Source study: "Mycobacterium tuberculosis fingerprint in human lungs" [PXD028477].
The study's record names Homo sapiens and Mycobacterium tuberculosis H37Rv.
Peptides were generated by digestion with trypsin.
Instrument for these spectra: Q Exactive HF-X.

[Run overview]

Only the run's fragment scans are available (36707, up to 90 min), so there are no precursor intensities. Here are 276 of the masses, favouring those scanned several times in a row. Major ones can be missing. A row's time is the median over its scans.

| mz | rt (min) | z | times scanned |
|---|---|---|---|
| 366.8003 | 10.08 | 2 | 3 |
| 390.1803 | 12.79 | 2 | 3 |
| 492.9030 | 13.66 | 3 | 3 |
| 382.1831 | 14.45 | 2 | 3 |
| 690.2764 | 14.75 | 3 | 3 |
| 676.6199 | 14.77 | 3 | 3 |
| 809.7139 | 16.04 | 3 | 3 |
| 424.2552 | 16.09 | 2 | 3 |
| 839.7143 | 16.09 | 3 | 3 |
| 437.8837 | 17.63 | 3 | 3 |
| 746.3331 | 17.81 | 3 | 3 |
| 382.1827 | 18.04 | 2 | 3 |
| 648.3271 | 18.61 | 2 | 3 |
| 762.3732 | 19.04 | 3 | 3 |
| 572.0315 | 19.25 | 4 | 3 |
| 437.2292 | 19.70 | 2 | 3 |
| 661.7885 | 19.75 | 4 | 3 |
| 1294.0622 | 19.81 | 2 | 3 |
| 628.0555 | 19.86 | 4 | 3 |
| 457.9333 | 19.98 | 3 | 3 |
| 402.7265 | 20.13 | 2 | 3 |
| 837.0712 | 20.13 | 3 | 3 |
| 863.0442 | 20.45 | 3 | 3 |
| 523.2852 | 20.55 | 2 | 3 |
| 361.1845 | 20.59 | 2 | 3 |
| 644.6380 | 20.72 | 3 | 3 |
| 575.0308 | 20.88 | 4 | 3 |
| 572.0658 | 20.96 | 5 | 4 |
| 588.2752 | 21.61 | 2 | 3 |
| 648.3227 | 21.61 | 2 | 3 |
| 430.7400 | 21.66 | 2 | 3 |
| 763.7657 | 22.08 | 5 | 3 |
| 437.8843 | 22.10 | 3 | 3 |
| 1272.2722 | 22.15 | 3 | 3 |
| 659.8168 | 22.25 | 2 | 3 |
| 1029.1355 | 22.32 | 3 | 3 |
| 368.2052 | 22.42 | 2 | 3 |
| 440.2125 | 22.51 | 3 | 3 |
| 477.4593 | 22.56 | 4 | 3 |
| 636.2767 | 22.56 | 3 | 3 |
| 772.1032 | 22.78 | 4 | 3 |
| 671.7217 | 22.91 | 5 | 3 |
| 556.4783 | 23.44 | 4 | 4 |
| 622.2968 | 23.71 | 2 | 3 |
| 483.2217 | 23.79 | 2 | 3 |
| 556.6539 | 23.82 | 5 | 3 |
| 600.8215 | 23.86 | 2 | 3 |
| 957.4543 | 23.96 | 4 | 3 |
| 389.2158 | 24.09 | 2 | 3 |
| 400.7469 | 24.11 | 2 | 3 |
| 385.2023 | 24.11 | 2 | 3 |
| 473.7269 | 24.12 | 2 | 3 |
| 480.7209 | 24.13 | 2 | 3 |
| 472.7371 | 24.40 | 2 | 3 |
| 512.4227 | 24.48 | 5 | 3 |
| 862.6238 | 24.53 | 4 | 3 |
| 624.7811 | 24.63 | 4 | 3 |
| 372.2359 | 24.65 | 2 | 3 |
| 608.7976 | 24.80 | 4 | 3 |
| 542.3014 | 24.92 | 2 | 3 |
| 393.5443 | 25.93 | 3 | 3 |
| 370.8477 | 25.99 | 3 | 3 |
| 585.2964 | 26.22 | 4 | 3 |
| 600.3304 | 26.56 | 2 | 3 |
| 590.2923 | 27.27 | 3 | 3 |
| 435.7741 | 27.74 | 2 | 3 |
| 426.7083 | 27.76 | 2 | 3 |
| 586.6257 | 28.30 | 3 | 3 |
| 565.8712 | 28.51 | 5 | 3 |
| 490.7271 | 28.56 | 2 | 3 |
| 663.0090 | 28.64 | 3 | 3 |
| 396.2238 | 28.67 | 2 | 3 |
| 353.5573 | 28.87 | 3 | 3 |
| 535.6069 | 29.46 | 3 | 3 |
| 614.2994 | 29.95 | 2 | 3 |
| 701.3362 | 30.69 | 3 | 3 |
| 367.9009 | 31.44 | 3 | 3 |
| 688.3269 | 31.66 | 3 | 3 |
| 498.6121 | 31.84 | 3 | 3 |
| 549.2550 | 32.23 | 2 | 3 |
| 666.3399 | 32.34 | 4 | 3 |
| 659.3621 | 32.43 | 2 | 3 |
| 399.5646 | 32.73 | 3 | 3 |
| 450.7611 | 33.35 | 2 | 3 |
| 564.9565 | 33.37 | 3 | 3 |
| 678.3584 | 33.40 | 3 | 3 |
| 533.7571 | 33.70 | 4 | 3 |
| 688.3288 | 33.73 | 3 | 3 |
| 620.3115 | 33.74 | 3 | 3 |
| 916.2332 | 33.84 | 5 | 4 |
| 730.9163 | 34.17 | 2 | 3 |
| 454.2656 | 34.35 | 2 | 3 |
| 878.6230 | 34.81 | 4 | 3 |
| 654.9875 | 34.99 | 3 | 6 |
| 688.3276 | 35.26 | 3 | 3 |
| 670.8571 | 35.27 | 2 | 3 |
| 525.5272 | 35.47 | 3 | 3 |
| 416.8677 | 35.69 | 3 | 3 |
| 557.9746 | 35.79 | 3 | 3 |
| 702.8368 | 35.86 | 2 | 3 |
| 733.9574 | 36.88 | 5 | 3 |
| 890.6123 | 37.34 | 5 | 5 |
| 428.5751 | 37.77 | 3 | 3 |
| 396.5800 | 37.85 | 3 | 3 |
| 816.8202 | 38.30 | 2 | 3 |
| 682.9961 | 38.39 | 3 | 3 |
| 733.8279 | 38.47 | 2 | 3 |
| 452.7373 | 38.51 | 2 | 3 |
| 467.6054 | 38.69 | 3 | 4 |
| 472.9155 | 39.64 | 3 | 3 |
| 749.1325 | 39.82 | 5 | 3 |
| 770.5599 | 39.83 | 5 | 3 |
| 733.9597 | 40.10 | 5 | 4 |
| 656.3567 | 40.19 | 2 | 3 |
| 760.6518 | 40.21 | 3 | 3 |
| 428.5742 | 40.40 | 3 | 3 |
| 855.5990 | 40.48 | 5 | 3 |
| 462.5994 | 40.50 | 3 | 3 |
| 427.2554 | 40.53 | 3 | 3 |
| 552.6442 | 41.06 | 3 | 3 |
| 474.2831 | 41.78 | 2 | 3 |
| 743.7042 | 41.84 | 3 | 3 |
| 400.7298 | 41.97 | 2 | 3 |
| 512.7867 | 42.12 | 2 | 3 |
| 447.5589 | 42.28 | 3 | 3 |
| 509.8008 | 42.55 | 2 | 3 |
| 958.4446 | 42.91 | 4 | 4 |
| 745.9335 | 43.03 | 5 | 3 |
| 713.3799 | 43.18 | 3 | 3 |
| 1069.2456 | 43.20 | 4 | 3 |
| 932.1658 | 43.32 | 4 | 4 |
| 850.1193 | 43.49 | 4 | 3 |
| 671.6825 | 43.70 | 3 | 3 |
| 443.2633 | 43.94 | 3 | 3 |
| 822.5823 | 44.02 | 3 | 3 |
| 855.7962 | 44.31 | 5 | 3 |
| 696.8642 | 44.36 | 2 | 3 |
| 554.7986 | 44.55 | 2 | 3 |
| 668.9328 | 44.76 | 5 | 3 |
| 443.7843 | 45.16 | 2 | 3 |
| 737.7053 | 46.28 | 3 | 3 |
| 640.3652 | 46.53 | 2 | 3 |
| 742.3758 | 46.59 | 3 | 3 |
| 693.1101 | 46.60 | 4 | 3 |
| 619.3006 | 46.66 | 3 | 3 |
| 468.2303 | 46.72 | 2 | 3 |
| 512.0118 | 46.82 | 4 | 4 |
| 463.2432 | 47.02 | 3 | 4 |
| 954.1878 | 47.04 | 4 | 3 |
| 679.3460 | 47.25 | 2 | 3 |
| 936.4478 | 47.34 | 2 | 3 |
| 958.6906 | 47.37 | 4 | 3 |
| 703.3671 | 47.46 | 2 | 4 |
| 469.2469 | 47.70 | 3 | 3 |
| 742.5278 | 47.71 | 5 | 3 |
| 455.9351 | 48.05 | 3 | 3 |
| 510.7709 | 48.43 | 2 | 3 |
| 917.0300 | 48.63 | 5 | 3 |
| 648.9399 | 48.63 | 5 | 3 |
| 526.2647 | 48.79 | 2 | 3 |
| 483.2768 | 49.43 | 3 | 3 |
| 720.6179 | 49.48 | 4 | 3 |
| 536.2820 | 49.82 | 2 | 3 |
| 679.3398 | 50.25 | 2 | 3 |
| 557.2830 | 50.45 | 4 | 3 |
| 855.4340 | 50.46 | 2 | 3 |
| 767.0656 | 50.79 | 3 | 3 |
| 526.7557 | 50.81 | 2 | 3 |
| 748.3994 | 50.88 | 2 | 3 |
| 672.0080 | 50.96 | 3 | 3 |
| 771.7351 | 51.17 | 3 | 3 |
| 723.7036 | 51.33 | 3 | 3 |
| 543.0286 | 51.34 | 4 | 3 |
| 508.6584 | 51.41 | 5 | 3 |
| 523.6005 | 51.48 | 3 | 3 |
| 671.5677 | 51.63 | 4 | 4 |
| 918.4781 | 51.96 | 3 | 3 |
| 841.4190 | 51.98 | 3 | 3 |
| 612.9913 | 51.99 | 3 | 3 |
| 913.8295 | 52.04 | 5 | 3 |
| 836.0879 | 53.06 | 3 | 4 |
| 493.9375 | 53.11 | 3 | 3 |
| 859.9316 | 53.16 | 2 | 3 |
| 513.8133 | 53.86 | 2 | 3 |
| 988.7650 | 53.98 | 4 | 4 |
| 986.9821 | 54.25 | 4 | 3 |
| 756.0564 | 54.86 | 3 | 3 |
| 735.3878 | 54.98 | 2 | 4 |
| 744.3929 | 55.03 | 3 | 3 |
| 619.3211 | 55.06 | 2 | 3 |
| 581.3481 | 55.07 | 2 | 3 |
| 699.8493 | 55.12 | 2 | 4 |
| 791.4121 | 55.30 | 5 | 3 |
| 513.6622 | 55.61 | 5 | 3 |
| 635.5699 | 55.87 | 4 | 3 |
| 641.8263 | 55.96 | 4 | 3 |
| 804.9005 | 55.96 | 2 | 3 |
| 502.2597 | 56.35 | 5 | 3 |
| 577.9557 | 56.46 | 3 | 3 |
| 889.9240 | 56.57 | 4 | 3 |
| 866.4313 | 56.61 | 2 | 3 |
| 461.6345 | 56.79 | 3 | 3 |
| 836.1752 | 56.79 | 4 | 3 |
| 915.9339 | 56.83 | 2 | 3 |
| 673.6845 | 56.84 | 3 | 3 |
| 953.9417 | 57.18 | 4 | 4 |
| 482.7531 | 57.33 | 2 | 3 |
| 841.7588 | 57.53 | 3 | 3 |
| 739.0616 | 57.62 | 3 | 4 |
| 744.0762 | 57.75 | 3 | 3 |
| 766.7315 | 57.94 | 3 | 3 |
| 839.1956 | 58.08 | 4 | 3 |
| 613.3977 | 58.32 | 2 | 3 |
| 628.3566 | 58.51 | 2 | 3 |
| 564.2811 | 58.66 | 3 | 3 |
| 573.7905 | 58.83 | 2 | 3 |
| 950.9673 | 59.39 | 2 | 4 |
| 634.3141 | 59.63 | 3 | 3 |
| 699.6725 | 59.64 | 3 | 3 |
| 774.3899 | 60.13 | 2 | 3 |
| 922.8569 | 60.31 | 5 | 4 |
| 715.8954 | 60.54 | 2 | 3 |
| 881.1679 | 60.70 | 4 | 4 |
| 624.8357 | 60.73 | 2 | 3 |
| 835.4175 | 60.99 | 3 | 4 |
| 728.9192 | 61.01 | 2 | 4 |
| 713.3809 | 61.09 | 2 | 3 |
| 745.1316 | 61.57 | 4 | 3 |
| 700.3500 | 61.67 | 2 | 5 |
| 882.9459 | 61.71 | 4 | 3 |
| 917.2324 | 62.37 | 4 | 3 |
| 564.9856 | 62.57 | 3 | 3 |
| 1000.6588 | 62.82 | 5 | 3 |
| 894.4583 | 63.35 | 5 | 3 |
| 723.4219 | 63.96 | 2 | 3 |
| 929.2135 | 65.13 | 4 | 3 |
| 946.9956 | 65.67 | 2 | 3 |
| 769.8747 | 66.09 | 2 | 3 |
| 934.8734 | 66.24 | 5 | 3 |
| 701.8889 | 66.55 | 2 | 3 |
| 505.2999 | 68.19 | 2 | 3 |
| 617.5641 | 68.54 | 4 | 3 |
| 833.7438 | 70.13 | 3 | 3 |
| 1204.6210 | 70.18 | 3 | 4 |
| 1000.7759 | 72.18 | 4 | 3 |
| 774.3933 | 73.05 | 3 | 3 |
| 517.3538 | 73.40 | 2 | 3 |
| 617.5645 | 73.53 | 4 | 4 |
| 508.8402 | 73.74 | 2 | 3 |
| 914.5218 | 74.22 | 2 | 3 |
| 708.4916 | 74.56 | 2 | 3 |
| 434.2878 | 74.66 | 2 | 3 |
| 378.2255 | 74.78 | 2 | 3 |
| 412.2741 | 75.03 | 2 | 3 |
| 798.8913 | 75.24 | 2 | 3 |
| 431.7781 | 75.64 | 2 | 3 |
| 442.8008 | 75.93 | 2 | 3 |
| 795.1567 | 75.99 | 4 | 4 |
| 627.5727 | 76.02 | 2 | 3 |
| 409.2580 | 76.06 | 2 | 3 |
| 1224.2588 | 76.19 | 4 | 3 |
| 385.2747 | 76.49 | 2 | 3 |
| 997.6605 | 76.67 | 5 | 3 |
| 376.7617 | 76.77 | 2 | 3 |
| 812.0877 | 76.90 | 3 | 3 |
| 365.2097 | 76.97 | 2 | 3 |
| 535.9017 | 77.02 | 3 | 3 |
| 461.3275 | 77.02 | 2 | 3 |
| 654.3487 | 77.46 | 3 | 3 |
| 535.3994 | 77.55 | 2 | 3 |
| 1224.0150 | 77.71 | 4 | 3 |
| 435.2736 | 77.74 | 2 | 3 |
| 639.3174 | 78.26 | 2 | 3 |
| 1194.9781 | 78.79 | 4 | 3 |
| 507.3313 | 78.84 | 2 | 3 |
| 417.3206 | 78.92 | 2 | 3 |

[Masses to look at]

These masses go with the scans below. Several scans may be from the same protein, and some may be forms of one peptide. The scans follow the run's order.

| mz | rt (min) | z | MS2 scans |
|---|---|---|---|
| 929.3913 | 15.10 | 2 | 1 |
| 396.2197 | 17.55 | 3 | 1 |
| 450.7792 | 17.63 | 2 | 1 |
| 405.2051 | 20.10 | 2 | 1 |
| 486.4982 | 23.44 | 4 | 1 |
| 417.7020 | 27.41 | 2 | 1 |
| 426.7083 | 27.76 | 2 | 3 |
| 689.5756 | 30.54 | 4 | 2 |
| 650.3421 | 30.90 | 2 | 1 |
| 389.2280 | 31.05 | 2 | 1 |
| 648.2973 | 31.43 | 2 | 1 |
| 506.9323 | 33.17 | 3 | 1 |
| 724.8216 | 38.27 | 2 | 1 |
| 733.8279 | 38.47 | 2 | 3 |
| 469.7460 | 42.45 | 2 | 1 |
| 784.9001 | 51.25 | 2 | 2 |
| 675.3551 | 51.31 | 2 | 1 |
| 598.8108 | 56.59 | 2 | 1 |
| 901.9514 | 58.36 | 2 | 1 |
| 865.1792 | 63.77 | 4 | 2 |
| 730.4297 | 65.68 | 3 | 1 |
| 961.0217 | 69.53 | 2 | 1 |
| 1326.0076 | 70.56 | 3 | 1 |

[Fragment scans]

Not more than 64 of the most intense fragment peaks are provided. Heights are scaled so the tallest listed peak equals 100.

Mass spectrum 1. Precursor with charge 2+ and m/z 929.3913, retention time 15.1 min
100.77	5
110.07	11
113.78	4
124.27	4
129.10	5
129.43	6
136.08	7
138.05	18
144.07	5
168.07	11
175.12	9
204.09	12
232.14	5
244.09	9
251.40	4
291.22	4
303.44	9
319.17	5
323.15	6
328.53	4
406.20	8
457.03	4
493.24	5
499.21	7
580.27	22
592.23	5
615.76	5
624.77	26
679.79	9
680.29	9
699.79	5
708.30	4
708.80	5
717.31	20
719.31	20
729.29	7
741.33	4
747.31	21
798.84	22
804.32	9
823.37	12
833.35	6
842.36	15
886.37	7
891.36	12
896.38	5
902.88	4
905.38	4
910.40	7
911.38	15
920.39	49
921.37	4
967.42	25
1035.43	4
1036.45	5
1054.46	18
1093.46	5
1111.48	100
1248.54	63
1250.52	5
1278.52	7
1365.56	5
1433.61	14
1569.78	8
Best hit: SSSYGQHGSGSGWSSSSGR, 0.99
From: Hornerin (HRNR, Q86YZ3)
Assigned peaks: 110.07 immonium H, 136.08 immonium Y, 175.12 y1, 232.14 y2, 244.09 b3-H2O, 319.17 y3, 323.15 GQH internal, 406.20 y4, 493.24 y5, 580.27 y6, 592.23 b6-H2O, 615.76 y13-H2O 2+, 624.77 y13 2+, 679.79 y14-H2O 2+, 680.29 y14-NH3 2+, 708.30 y15-H2O 2+, 708.80 y15-NH3 2+, 717.31 y15 2+, 719.31 a7, 729.29 b7-H2O, 747.31 b7, 798.84 y16 2+, 804.32 b8, 823.37 y8, 833.35 y17-H2O 2+, 842.36 y17 2+, 891.36 b9, 910.40 y9, 920.39 precursor-H2O 2+, 967.42 y10, 1036.45 y11-H2O, 1054.46 y11, 1093.46 y12-H2O, 1111.48 y12, 1248.54 y13, 1250.52 a13, 1278.52 b13, 1433.61 y15

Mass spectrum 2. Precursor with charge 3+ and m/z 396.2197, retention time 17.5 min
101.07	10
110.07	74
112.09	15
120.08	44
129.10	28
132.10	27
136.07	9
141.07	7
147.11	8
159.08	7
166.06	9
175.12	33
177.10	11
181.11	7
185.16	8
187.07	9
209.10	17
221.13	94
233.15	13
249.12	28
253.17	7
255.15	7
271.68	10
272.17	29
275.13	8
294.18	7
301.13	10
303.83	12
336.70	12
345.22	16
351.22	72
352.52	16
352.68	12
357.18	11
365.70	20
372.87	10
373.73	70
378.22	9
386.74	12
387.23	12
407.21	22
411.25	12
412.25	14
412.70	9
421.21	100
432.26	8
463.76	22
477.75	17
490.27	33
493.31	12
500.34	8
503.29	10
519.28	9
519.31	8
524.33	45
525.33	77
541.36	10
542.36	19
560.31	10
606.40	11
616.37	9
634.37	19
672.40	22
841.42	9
Best hit: HHRPGQQITL, 0.98
Assigned peaks: 101.07 immonium Q, 110.07 immonium H, 112.09 immonium R-NH3, 132.10 y1, 233.15 y2, 275.13 b2, 357.18 b6 2+, 412.70 b7-NH3 2+, 421.21 b7 2+, 477.75 b8 2+, 519.28 b9-H2O 2+, 841.42 b7

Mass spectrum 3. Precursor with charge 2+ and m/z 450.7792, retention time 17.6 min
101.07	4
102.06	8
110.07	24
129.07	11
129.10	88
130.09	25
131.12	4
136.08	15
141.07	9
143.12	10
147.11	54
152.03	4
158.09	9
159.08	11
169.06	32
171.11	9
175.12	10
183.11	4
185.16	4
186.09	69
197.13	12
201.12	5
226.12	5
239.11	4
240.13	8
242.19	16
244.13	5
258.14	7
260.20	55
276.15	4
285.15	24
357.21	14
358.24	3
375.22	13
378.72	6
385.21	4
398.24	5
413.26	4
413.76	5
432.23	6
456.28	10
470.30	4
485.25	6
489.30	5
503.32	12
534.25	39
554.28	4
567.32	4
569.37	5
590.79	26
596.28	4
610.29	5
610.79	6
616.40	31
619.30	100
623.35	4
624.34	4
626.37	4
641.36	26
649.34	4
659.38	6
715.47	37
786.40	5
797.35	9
Best hit: GQVLKDLK, 0.90
Assigned peaks: 101.07 immonium Q, 129.10 y1-H2O, 130.09 y1-NH3, 147.11 y1, 158.09 a2, 169.06 b2-NH3, 186.09 b2, 242.19 y2-H2O, 244.13 KD internal, 260.20 y2, 285.15 b3, 357.21 y3-H2O, 358.24 y6 2+, 375.22 y3, 398.24 b4, 413.26 y7-H2O 2+, 413.76 y7-NH3 2+, 456.28 VLKD internal, 470.30 LKDL internal, 503.32 y4, 616.40 y5, 623.35 b6-H2O, 624.34 b6-NH3, 641.36 b6, 715.47 y6

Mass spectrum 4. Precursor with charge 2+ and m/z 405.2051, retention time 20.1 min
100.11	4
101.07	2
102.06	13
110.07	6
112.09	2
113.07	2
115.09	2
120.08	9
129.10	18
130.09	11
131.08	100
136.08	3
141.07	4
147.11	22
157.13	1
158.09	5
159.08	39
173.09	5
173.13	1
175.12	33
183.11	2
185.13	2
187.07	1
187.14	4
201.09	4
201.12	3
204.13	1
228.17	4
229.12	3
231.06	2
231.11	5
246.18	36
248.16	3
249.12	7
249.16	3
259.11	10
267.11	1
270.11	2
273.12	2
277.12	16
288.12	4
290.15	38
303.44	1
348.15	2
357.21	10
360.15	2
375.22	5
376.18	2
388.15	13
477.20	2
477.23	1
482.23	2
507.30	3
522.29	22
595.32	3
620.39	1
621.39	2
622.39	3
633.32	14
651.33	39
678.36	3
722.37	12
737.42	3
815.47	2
Best hit: SAEFEVK, 0.99
Assigned peaks: 102.06 immonium E, 120.08 immonium F, 129.10 y1-H2O, 130.09 y1-NH3, 131.08 a2, 141.07 b2-H2O, 147.11 y1, 159.08 b2, 173.09 AE-CO internal, 201.09 AE internal, 201.12 EV-CO internal, 228.17 y2-H2O, 229.12 EV internal, 246.18 y2, 249.12 EF-CO internal, 259.11 EF-H2O internal, 270.11 b3-H2O, 277.12 EF internal, 288.12 b3, 348.15 AEF internal, 357.21 y3-H2O, 375.22 y3, 376.18 FEV internal, 477.20 AEFE internal, 522.29 y4, 633.32 y5-H2O, 651.33 y5, 722.37 y6

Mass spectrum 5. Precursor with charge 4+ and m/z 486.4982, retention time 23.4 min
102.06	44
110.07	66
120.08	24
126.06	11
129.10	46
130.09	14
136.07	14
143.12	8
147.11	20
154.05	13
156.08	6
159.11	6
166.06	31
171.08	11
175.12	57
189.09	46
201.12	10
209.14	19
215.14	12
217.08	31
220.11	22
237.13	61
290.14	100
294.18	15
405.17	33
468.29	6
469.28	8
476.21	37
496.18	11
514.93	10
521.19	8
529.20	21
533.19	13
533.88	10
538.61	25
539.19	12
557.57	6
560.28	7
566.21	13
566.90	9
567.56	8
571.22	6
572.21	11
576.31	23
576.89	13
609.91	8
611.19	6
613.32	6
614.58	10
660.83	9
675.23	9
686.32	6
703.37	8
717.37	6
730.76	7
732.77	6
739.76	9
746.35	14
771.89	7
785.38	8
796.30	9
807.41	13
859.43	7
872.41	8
Best hit: SEIAHRFKDLGEEHFK, 0.99
Assigned peaks: 102.06 immonium E, 110.07 immonium H, 120.08 immonium F, 129.10 y1-H2O, 130.09 y1-NH3, 147.11 y1, 189.09 a2, 217.08 b2, 294.18 y2, 514.93 y12 3+, 538.61 y13 3+, 560.28 y4, 576.31 y14 3+, 703.37 y11 2+, 746.35 y6, 771.89 y12 2+, 807.41 y13 2+, 859.43 y7

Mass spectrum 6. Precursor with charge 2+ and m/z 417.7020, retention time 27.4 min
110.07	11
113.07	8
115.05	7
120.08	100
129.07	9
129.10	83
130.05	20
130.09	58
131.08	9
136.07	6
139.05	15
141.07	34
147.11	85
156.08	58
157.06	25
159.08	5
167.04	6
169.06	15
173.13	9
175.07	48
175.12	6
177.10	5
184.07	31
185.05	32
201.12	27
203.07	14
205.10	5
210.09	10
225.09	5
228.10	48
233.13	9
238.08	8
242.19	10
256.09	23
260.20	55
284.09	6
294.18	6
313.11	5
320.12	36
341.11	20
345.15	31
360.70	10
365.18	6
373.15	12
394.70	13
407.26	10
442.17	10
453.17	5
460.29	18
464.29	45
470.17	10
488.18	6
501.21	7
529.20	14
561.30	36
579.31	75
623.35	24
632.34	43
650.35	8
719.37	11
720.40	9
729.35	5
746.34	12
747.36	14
Best hit: DSAD[Dehydrated]GFLK, 0.55 / DS[Dehydrated]ADGFLK, 0.20 / D[Dehydrated]SADGFLK, 0.15
Assigned peaks for the leading candidate: 120.08 immonium F, 129.10 y1-H2O, 130.09 y1-NH3, 147.11 y1, 175.07 a2, 185.05 b2-H2O, 203.07 b2, 242.19 y2-H2O, 256.09 b3-H2O, 260.20 y2, 313.11 SAD[Dehydrated]G internal, 373.15 AD[Dehydrated]GF internal, 407.26 y3, 464.29 y4, 561.30 y5, 632.34 y6, 719.37 y7

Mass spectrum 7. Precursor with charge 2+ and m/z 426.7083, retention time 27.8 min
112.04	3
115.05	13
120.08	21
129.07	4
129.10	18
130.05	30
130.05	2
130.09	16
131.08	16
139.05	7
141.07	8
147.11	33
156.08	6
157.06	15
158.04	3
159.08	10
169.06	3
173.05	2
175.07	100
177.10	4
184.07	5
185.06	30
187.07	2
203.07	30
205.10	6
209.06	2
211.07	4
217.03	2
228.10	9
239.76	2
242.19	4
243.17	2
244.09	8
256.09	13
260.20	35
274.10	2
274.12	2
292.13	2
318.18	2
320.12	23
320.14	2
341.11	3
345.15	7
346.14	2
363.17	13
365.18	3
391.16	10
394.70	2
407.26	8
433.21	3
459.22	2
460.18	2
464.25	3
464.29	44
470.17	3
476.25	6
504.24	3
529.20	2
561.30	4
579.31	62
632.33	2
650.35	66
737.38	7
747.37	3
Best hit: DSADGFLK, 0.99
Assigned peaks: 120.08 immonium F, 129.10 y1-H2O, 130.09 y1-NH3, 131.08 SA-CO internal, 141.07 SA-H2O internal, 147.11 y1, 159.08 SA internal, 173.05 DG internal, 175.07 a2, 177.10 GF-CO internal, 185.06 b2-H2O, 187.07 AD internal, 203.07 b2, 205.10 GF internal, 242.19 y2-H2O, 243.17 y2-NH3, 244.09 ADG internal, 256.09 b3-H2O, 260.20 y2, 274.10 b3, 318.18 GFL internal, 320.12 DGF internal, 391.16 ADGF internal, 407.26 y3, 433.21 DGFL internal, 464.29 y4, 561.30 y5-H2O, 579.31 y5, 632.33 y6-H2O, 650.35 y6, 737.38 y7

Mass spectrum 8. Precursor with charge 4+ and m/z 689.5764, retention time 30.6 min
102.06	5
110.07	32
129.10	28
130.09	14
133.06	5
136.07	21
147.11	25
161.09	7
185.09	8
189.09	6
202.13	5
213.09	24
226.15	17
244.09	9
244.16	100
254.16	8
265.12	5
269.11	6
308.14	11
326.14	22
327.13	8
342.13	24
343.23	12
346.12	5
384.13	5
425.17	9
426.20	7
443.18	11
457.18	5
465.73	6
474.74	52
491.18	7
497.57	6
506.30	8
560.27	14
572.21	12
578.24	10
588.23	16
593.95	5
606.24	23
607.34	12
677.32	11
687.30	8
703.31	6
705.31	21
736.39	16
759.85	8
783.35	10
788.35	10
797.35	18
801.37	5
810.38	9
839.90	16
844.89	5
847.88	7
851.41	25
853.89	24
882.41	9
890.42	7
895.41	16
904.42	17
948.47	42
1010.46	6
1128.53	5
Best hit: unknown

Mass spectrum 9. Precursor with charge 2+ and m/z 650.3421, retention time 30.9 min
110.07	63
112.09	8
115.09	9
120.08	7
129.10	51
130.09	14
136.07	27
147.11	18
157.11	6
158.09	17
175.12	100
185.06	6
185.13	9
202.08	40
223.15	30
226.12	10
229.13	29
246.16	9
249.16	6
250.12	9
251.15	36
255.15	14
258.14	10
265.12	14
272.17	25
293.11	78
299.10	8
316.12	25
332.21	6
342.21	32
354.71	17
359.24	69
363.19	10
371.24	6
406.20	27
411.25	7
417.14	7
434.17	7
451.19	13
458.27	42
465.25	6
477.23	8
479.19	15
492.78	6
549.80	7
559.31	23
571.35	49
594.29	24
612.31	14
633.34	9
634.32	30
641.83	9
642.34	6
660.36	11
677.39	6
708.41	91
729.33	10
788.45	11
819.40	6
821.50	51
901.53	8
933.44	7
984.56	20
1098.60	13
Best hit: SNNYLHLSVPR, 0.99
Assigned peaks: 110.07 immonium H, 112.09 immonium R-NH3, 136.07 immonium Y, 157.11 y1-H2O, 158.09 y1-NH3, 175.12 y1, 185.06 b2-NH3, 202.08 b2, 223.15 LH-CO internal, 251.15 LH internal, 255.15 y2-NH3, 272.17 y2, 299.10 b3-NH3, 316.12 b3, 354.71 y6 2+, 371.24 y3, 411.25 y7 2+, 451.19 a4, 458.27 y4, 479.19 b4, 492.78 y8 2+, 549.80 y9 2+, 571.35 y5, 641.83 precursor-NH3 2+, 708.41 y6, 729.33 b6, 821.50 y7, 984.56 y8, 1098.60 y9

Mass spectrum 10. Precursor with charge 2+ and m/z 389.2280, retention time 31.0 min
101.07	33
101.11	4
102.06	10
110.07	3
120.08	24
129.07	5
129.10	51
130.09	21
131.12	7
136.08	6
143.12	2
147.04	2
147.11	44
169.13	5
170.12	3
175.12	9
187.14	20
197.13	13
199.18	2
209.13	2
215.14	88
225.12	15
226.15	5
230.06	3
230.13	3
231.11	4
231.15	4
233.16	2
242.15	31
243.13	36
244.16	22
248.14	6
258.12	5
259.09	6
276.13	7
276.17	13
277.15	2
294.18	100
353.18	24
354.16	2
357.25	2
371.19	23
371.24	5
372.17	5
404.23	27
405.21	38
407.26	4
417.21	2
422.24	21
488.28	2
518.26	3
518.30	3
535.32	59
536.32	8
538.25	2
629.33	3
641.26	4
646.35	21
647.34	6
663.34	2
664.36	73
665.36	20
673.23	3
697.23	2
Best hit: ELAGFIK, 0.65 / LAGEFLK, 0.10 / LEAGFIK, 0.05
From: E3 ubiquitin-protein ligase TTC3 (TTC3, P53804), if the peptide is right
Assigned peaks for the leading candidate: 101.11 immonium K, 102.06 a1, 120.08 immonium F, 129.10 y1-H2O, 130.09 y1-NH3, 147.11 y1, 215.14 a2, 225.12 b2-H2O, 242.15 LAG internal, 243.13 b2, 276.13 AGF internal, 353.18 b4-H2O, 371.19 b4, 407.26 y3, 518.26 b5, 518.30 y5-NH3, 535.32 y5

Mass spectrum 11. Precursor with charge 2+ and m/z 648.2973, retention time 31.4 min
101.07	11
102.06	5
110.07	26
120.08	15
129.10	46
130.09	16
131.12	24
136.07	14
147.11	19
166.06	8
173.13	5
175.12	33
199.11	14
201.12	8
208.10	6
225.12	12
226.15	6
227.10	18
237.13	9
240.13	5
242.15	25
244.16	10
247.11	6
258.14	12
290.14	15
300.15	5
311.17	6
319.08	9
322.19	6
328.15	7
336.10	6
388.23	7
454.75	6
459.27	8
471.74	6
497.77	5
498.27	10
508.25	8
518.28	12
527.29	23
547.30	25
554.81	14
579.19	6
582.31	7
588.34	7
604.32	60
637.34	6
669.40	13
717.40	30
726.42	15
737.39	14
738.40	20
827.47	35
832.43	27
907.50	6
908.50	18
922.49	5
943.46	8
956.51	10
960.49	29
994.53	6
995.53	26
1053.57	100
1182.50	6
Best hit: LC[Cysteinyl]QDLGPGAFR, 0.90
Assigned peaks: 101.07 immonium Q, 120.08 immonium F, 175.12 y1, 322.19 y2, 336.10 b2, 471.74 y9-H2O 2+, 547.30 y5, 579.19 b4, 604.32 y6, 717.40 y7, 832.43 y8, 943.46 y9-NH3, 960.49 y9, 1182.50 y10

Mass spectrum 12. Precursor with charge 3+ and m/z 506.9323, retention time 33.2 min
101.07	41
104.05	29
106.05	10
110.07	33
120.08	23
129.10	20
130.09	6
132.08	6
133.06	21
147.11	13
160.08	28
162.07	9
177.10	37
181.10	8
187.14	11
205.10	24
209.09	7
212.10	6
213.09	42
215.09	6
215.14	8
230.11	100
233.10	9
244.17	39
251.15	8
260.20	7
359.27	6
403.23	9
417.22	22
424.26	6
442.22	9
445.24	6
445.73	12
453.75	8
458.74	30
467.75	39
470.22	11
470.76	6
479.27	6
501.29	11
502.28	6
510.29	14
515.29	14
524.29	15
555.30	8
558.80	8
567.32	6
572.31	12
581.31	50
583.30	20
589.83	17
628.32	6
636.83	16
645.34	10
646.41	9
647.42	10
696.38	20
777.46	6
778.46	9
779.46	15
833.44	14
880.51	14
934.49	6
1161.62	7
Best hit: GFQHLLHTLNQPN, 0.99
Assigned peaks: 101.07 immonium Q, 110.07 immonium H, 120.08 immonium F, 133.06 y1, 177.10 a2, 187.14 TL-CO internal, 205.10 b2, 212.10 y2-H2O, 213.09 y2-NH3, 215.14 TL internal, 230.11 y2, 251.15 HL internal, 417.22 b7 2+, 442.22 a4, 458.74 b8-H2O 2+, 467.75 b8 2+, 470.22 b4, 515.29 b9-H2O 2+, 524.29 b9 2+, 555.30 a5, 572.31 b10-H2O 2+, 581.31 b10 2+, 583.30 b5, 636.83 b11-NH3 2+, 645.34 b11 2+, 696.38 b6, 833.44 b7, 934.49 b8, 1161.62 b10

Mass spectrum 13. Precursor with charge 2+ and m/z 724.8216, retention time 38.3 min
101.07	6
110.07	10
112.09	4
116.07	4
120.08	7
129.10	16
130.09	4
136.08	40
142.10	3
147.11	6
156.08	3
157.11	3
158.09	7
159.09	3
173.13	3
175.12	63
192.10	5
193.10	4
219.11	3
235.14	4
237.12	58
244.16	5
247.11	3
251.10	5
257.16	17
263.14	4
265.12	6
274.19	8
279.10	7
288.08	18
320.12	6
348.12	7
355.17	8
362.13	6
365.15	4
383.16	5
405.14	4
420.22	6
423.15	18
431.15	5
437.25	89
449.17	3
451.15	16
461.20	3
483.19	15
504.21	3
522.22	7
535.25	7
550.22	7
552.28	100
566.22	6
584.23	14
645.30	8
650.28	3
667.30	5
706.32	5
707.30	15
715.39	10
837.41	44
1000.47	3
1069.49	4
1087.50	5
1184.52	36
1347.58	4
Best hit: TYD[Dehydrated]SYLGDDYVR, 0.85
Assigned peaks: 112.09 immonium R-NH3, 136.08 immonium Y, 157.11 y1-H2O, 158.09 y1-NH3, 175.12 y1, 235.14 YV-CO internal, 237.12 a2, 247.11 b2-H2O, 251.10 SY internal, 257.16 y2-NH3, 263.14 YV internal, 265.12 b2, 274.19 y2, 279.10 DY internal, 288.08 GDD internal, 348.12 YD[Dehydrated]S internal, 362.13 b3, 420.22 y3-NH3, 431.15 b4-H2O, 437.25 y3, 449.17 b4, 451.15 GDDY internal, 461.20 D[Dehydrated]SYL internal, 535.25 y4-NH3, 552.28 y4, 650.28 y5-NH3, 667.30 y5, 706.32 y6-H2O, 707.30 b6-H2O, 837.41 y7, 1000.47 y8, 1069.49 y9-H2O, 1087.50 y9, 1184.52 y10, 1347.58 y11

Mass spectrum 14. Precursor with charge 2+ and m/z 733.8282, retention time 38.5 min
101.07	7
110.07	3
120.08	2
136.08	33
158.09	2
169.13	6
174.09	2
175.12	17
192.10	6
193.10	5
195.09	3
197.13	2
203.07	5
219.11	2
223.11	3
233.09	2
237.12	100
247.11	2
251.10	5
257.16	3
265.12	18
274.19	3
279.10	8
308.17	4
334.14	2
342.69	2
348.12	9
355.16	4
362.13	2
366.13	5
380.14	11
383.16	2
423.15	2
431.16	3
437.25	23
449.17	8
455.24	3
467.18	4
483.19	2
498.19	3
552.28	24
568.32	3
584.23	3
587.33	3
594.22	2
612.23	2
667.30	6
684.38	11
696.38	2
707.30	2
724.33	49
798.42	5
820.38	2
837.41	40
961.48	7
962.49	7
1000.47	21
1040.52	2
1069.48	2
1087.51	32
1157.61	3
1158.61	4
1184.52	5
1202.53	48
Against scan 13, this peptide measures about 18.01 Da heavier. Shared peaks include scan 13's y1, y2, y3, y4, y5, y7, y8 and y9. Shifted by that mass: that scan's b3 to 380.14, b4 to 467.18, y10 to 1202.53.
Best hit: TYDSYLGDDYVR, 0.99
Assigned peaks: 136.08 immonium Y, 158.09 y1-NH3, 175.12 y1, 203.07 DS internal, 223.11 SY-CO internal, 233.09 SY-H2O internal, 237.12 a2, 247.11 b2-H2O, 251.10 SY internal, 257.16 y2-NH3, 265.12 b2, 274.19 y2, 279.10 YD internal, 348.12 YDS-H2O internal, 362.13 b3-H2O, 366.13 YDS internal, 380.14 b3, 437.25 y3, 449.17 b4-H2O, 467.18 b4, 552.28 y4, 612.23 b5-H2O, 667.30 y5, 707.30 y6-NH3, 724.33 y6, 820.38 y7-NH3, 837.41 y7, 1000.47 y8, 1069.48 y9-H2O, 1087.51 y9, 1184.52 y10-H2O, 1202.53 y10

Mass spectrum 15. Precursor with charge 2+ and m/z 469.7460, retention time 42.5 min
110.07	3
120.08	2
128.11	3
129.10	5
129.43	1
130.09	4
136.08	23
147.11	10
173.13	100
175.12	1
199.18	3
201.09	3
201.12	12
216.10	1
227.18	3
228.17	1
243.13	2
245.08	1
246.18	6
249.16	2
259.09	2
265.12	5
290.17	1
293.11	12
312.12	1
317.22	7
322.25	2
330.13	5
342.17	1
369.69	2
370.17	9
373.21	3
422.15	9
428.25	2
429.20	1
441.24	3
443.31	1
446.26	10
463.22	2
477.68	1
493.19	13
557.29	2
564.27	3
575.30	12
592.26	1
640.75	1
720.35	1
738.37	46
Best hit: SLYEEAVK, 0.99
Assigned peaks: 129.10 y1-H2O, 130.09 y1-NH3, 136.08 immonium Y, 147.11 y1, 173.13 a2, 201.09 EA internal, 201.12 b2, 228.17 y2-H2O, 246.18 y2, 259.09 EE internal, 265.12 YE-CO internal, 293.11 YE internal, 312.12 EEA-H2O internal, 317.22 y3, 330.13 EEA internal, 369.69 y6 2+, 422.15 YEE internal, 428.25 y4-H2O, 429.20 EEAV internal, 446.26 y4, 493.19 YEEA internal, 557.29 y5-H2O, 575.30 y5, 720.35 y6-H2O, 738.37 y6

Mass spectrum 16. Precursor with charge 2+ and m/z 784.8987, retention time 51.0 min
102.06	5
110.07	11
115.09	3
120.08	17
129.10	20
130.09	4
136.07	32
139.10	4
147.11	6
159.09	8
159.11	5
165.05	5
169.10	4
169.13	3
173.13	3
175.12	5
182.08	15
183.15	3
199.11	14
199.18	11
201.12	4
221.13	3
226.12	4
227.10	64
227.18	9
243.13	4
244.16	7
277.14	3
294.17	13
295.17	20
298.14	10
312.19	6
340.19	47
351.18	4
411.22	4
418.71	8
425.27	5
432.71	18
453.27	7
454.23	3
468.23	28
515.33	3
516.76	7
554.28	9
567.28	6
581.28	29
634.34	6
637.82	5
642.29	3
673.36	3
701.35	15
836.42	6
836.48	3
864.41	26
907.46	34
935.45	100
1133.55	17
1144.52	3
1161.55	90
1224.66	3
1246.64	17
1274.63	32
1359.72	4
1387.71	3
Best hit: RHPYFYAPELLY, 0.99
Assigned peaks: 102.06 immonium E, 110.07 immonium H, 120.08 immonium F, 136.07 immonium Y, 169.10 AP internal, 182.08 y1, 199.11 PE-CO internal, 199.18 LL-CO internal, 227.10 PE internal, 227.18 LL internal, 243.13 EL internal, 277.14 b2-NH3, 294.17 b2, 295.17 y2, 298.14 APE internal, 340.19 PEL internal, 411.22 APEL internal, 432.71 b6 2+, 453.27 PELL internal, 468.23 b7 2+, 516.76 b8 2+, 554.28 b4, 581.28 b9 2+, 634.34 y5, 637.82 b10 2+, 642.29 PYFYA internal, 673.36 a5, 701.35 b5, 836.42 a6, 864.41 b6, 907.46 a7, 935.45 b7, 1133.55 a9, 1144.52 b9-NH3, 1161.55 b9, 1246.64 a10, 1274.63 b10, 1359.72 a11, 1387.71 b11

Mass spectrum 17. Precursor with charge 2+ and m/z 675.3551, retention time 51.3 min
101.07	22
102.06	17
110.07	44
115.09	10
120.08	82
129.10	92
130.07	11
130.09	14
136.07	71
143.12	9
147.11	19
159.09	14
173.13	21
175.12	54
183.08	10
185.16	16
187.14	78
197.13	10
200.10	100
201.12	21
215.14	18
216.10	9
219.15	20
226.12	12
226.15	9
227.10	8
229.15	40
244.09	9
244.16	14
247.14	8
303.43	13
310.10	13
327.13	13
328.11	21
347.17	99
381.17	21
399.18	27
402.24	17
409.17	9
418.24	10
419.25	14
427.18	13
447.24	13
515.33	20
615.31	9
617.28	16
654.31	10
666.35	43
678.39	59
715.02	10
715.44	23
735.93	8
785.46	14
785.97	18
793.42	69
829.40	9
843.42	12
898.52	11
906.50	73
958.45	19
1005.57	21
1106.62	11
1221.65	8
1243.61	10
Best hit: QDTVIDGSFIVR, 0.50 / QDTVLDGSFIVR, 0.50
Assigned peaks for the leading candidate: 101.07 a1, 120.08 immonium F, 175.12 y1, 216.10 a2, 244.09 b2, 327.13 b3-H2O, 328.11 b3-NH3, 427.18 b4-NH3, 654.31 b6-H2O, 666.35 precursor-H2O 2+, 678.39 y6, 793.42 y7, 906.50 y8, 1005.57 y9, 1106.62 y10, 1221.65 y11

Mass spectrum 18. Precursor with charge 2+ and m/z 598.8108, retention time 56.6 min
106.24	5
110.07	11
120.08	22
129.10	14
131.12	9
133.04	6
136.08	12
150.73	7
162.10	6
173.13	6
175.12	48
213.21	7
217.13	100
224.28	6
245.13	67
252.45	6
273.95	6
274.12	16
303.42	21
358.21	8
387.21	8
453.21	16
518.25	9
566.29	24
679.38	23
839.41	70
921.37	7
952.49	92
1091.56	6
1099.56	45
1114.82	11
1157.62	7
Best hit: PFLC[Carbamidomethyl]ILYDR, 0.99
Assigned peaks: 120.08 immonium F, 133.04 immonium C(cam), 136.08 immonium Y, 175.12 y1, 217.13 a2, 245.13 b2, 274.12 LC[Carbamidomethyl] internal, 358.21 b3, 387.21 LC[Carbamidomethyl]I internal, 453.21 y3, 518.25 b4, 566.29 y4, 679.38 y5, 839.41 y6, 952.49 y7, 1099.56 y8

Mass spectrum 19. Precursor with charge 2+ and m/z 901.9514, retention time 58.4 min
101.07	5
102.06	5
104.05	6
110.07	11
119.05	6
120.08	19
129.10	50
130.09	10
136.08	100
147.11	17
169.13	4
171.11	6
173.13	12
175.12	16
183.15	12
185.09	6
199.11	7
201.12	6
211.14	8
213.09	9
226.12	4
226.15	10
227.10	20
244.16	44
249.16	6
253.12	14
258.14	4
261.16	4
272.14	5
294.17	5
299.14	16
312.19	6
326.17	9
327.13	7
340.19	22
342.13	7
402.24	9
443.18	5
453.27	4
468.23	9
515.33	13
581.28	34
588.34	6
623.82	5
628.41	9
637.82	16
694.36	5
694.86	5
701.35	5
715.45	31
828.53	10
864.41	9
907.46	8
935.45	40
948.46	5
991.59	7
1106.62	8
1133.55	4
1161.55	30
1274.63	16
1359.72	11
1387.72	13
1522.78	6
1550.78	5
Relative to scan 16, the neutral mass is about 234.11 Da heavier. Shared peaks include that scan's b6, b7, b7 2+, b9, b9 2+, b10, b10 2+ and b11.
Best hit: RHPYFYAPELLYYA, 0.99
Assigned peaks: 102.06 immonium E, 110.07 immonium H, 120.08 immonium F, 136.08 immonium Y, 199.11 PE-CO internal, 227.10 PE internal, 253.12 y2, 294.17 b2, 299.14 YY-CO internal, 327.13 YY internal, 340.19 PEL internal, 453.27 PELL internal, 468.23 b7 2+, 581.28 b9 2+, 637.82 b10 2+, 694.36 b11 2+, 694.86 b11 2+ isotope, 701.35 b5, 864.41 b6, 907.46 a7, 935.45 b7, 1133.55 a9, 1161.55 b9, 1274.63 b10, 1359.72 a11, 1387.72 b11, 1522.78 a12, 1550.78 b12

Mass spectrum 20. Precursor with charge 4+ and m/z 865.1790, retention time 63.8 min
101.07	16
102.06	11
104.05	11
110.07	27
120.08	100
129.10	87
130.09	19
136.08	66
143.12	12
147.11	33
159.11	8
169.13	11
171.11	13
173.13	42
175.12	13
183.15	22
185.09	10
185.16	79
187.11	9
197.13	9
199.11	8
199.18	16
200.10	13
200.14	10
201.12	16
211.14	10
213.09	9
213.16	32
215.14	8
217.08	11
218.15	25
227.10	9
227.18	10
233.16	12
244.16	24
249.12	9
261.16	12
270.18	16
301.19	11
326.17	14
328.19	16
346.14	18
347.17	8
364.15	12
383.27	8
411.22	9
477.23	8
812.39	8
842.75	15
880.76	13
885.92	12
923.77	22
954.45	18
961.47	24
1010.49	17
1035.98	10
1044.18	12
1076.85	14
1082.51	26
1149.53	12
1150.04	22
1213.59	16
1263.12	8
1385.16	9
Best hit: LVDTFLEDVKNLYHSEAFSINFRDAE[Carbamidomethyl]EAK, 0.20 / LVDTFLEDVKNLYHSEAFSINFRDAEE[Carbamidomethyl]AK, 0.20 / LVDTFLEDVKNLYHSE[Carbamidomethyl]AFSINFRDAEEAK, 0.20 / LVDTFLEDVKNLYHSEAFSINFRD[Carbamidomethyl]AEEAK, 0.10
Assigned peaks for the leading candidate: 102.06 immonium E, 110.07 immonium H, 120.08 immonium F, 129.10 y1-H2O, 130.09 y1-NH3, 136.08 immonium Y, 147.11 y1, 185.16 a2, 200.14 y2-H2O, 201.12 y2-NH3, 213.16 b2, 217.08 DT internal, 218.15 y2, 233.16 FL-CO internal, 249.12 TF internal, 261.16 FL internal, 328.19 b3, 346.14 DTF-H2O internal, 364.15 DTF internal, 411.22 b4-H2O, 477.23 DTFL internal, 880.76 y22 3+, 885.92 y15 2+, 923.77 y23 3+, 954.45 y16 2+, 961.47 y24 3+, 1010.49 y25 3+, 1035.98 y17 2+, 1044.18 y26 3+, 1082.51 y27 3+, 1149.53 y19 2+, 1150.04 y19 2+ isotope, 1213.59 y20 2+, 1263.12 y21 2+, 1385.16 y23 2+

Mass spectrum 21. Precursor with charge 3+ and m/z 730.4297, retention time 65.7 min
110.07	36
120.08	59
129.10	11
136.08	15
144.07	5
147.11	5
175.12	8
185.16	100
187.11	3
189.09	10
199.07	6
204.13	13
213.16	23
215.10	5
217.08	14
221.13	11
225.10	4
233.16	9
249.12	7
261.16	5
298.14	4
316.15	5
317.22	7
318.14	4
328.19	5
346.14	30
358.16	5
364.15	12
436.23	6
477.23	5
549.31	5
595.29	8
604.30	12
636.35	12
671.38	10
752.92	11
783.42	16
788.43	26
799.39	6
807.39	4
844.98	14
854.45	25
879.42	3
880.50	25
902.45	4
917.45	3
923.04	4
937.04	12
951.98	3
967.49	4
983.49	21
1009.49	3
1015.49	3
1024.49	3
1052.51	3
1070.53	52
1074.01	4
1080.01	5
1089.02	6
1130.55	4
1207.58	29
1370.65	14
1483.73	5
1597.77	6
Best hit: ELRRPYTVAIAAYALALLGK, 0.90
Assigned peaks: 129.10 y1-H2O, 136.08 immonium Y, 147.11 y1, 187.11 y2-NH3, 204.13 y2, 317.22 y3, 671.38 b12 2+, 752.92 b13 2+, 788.43 b14 2+, 844.98 b15 2+, 880.50 b16 2+, 937.04 b17 2+

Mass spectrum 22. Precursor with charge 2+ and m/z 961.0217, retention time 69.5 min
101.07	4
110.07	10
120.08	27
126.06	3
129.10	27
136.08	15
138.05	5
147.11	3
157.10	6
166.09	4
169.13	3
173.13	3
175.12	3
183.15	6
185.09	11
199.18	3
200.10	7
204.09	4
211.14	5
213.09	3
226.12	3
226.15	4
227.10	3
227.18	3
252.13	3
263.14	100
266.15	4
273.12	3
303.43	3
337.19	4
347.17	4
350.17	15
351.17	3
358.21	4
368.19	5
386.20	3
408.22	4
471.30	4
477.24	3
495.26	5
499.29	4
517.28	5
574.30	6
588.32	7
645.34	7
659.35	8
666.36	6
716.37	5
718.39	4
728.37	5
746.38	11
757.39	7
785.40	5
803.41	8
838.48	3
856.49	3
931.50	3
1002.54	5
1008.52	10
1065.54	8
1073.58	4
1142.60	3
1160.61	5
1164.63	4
Best hit: LLNGTPLFGPPGPPAAASPF, 0.90
Assigned peaks: 120.08 immonium F, 157.10 SP-CO internal, 166.09 y1, 183.15 PL-CO internal, 185.09 SP internal, 199.18 a2, 211.14 PL internal, 227.18 b2, 252.13 GPP internal, 263.14 y2, 266.15 PPA internal, 273.12 NGT internal, 337.19 PPAA internal, 350.17 y3, 358.21 PLF internal, 386.20 LNGT internal, 408.22 PPAAA internal, 471.30 a5, 495.26 PPAAAS internal, 499.29 b5, 517.28 PPGPPA internal, 757.39 y8, 838.48 b8-H2O, 856.49 b8, 1008.52 y11, 1065.54 y12, 1164.63 b12

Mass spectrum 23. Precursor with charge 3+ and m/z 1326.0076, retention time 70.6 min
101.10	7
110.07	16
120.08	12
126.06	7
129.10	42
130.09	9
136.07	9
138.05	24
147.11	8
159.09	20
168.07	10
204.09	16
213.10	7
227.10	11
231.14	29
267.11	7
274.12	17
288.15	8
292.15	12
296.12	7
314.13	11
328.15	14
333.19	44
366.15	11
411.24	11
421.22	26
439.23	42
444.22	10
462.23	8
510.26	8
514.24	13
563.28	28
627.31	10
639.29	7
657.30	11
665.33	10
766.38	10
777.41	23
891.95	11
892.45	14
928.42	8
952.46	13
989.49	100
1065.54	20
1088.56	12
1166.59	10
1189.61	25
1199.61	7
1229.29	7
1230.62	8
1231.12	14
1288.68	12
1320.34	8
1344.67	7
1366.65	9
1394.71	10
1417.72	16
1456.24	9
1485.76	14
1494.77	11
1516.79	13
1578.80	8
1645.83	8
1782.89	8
Best hit: KYFPETWIWDLVVVSSSGVHEVEVTVPDTITEWK, 0.99
Assigned peaks: 110.07 immonium H, 120.08 immonium F, 129.10 y1-H2O, 130.09 y1-NH3, 136.07 immonium Y, 147.11 y1, 159.09 immonium W, 227.10 PE internal, 267.11 HE internal, 296.12 PDT-H2O internal, 314.13 PDT internal, 333.19 y2, 411.24 a3, 421.22 b3-H2O, 439.23 b3, 444.22 y3-H2O, 462.23 y3, 563.28 y4, 627.31 PETWI internal, 665.33 b5, 766.38 b6, 777.41 y6, 891.95 y15 2+, 892.45 y7, 952.46 b7, 989.49 y8, 1065.54 b8, 1088.56 y9, 1189.61 y10, 1199.61 y22 2+, 1230.62 b21 2+, 1231.12 b21 2+ isotope, 1288.68 y11, 1320.34 precursor-NH3 3+, 1344.67 b23 2+, 1366.65 b10, 1417.72 y12, 1456.24 y26 2+, 1485.76 b26-NH3 2+, 1516.79 y13, 1578.80 b12, 1645.83 y14, 1782.89 y15

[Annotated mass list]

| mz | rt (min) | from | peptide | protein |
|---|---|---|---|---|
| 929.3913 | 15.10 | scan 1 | SSSYGQHGSGSGWSSSSGR | HRNR |
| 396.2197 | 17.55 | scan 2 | HHRPGQQITL | - |
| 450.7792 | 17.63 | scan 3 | GQVLKDLK | - |
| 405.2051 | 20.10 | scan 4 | SAEFEVK | - |
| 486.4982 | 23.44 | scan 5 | SEIAHRFKDLGEEHFK | - |
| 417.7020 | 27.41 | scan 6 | DSAD[Dehydrated]GFLK (site uncertain) | - |
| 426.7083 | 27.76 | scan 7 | DSADGFLK | - |
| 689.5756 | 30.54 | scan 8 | unassigned | - |
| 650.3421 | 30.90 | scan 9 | SNNYLHLSVPR | - |
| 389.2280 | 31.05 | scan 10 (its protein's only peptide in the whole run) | ELAGFIK (uncertain) | TTC3, if the peptide is right (rests on one peptide) |
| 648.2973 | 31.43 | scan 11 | LC[Cysteinyl]QDLGPGAFR | - |
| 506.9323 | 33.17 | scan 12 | GFQHLLHTLNQPN | - |
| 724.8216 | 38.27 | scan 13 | TYD[Dehydrated]SYLGDDYVR | - |
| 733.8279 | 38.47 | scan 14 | TYDSYLGDDYVR | - |
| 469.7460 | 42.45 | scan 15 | SLYEEAVK | - |
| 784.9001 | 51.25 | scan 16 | RHPYFYAPELLY | - |
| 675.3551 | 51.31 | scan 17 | QDTVIDGSFIVR (I or L uncertain) | - |
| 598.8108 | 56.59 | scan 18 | PFLC[Carbamidomethyl]ILYDR | - |
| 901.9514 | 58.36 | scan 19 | RHPYFYAPELLYYA | - |
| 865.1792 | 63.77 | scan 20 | LVDTFLEDVKNLYHSEAFSINFRDAE[Carbamidomethyl]EAK (only a guess) | - |
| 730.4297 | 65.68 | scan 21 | ELRRPYTVAIAAYALALLGK | - |
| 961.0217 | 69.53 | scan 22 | LLNGTPLFGPPGPPAAASPF | - |
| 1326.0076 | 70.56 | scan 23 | KYFPETWIWDLVVVSSSGVHEVEVTVPDTITEWK | - |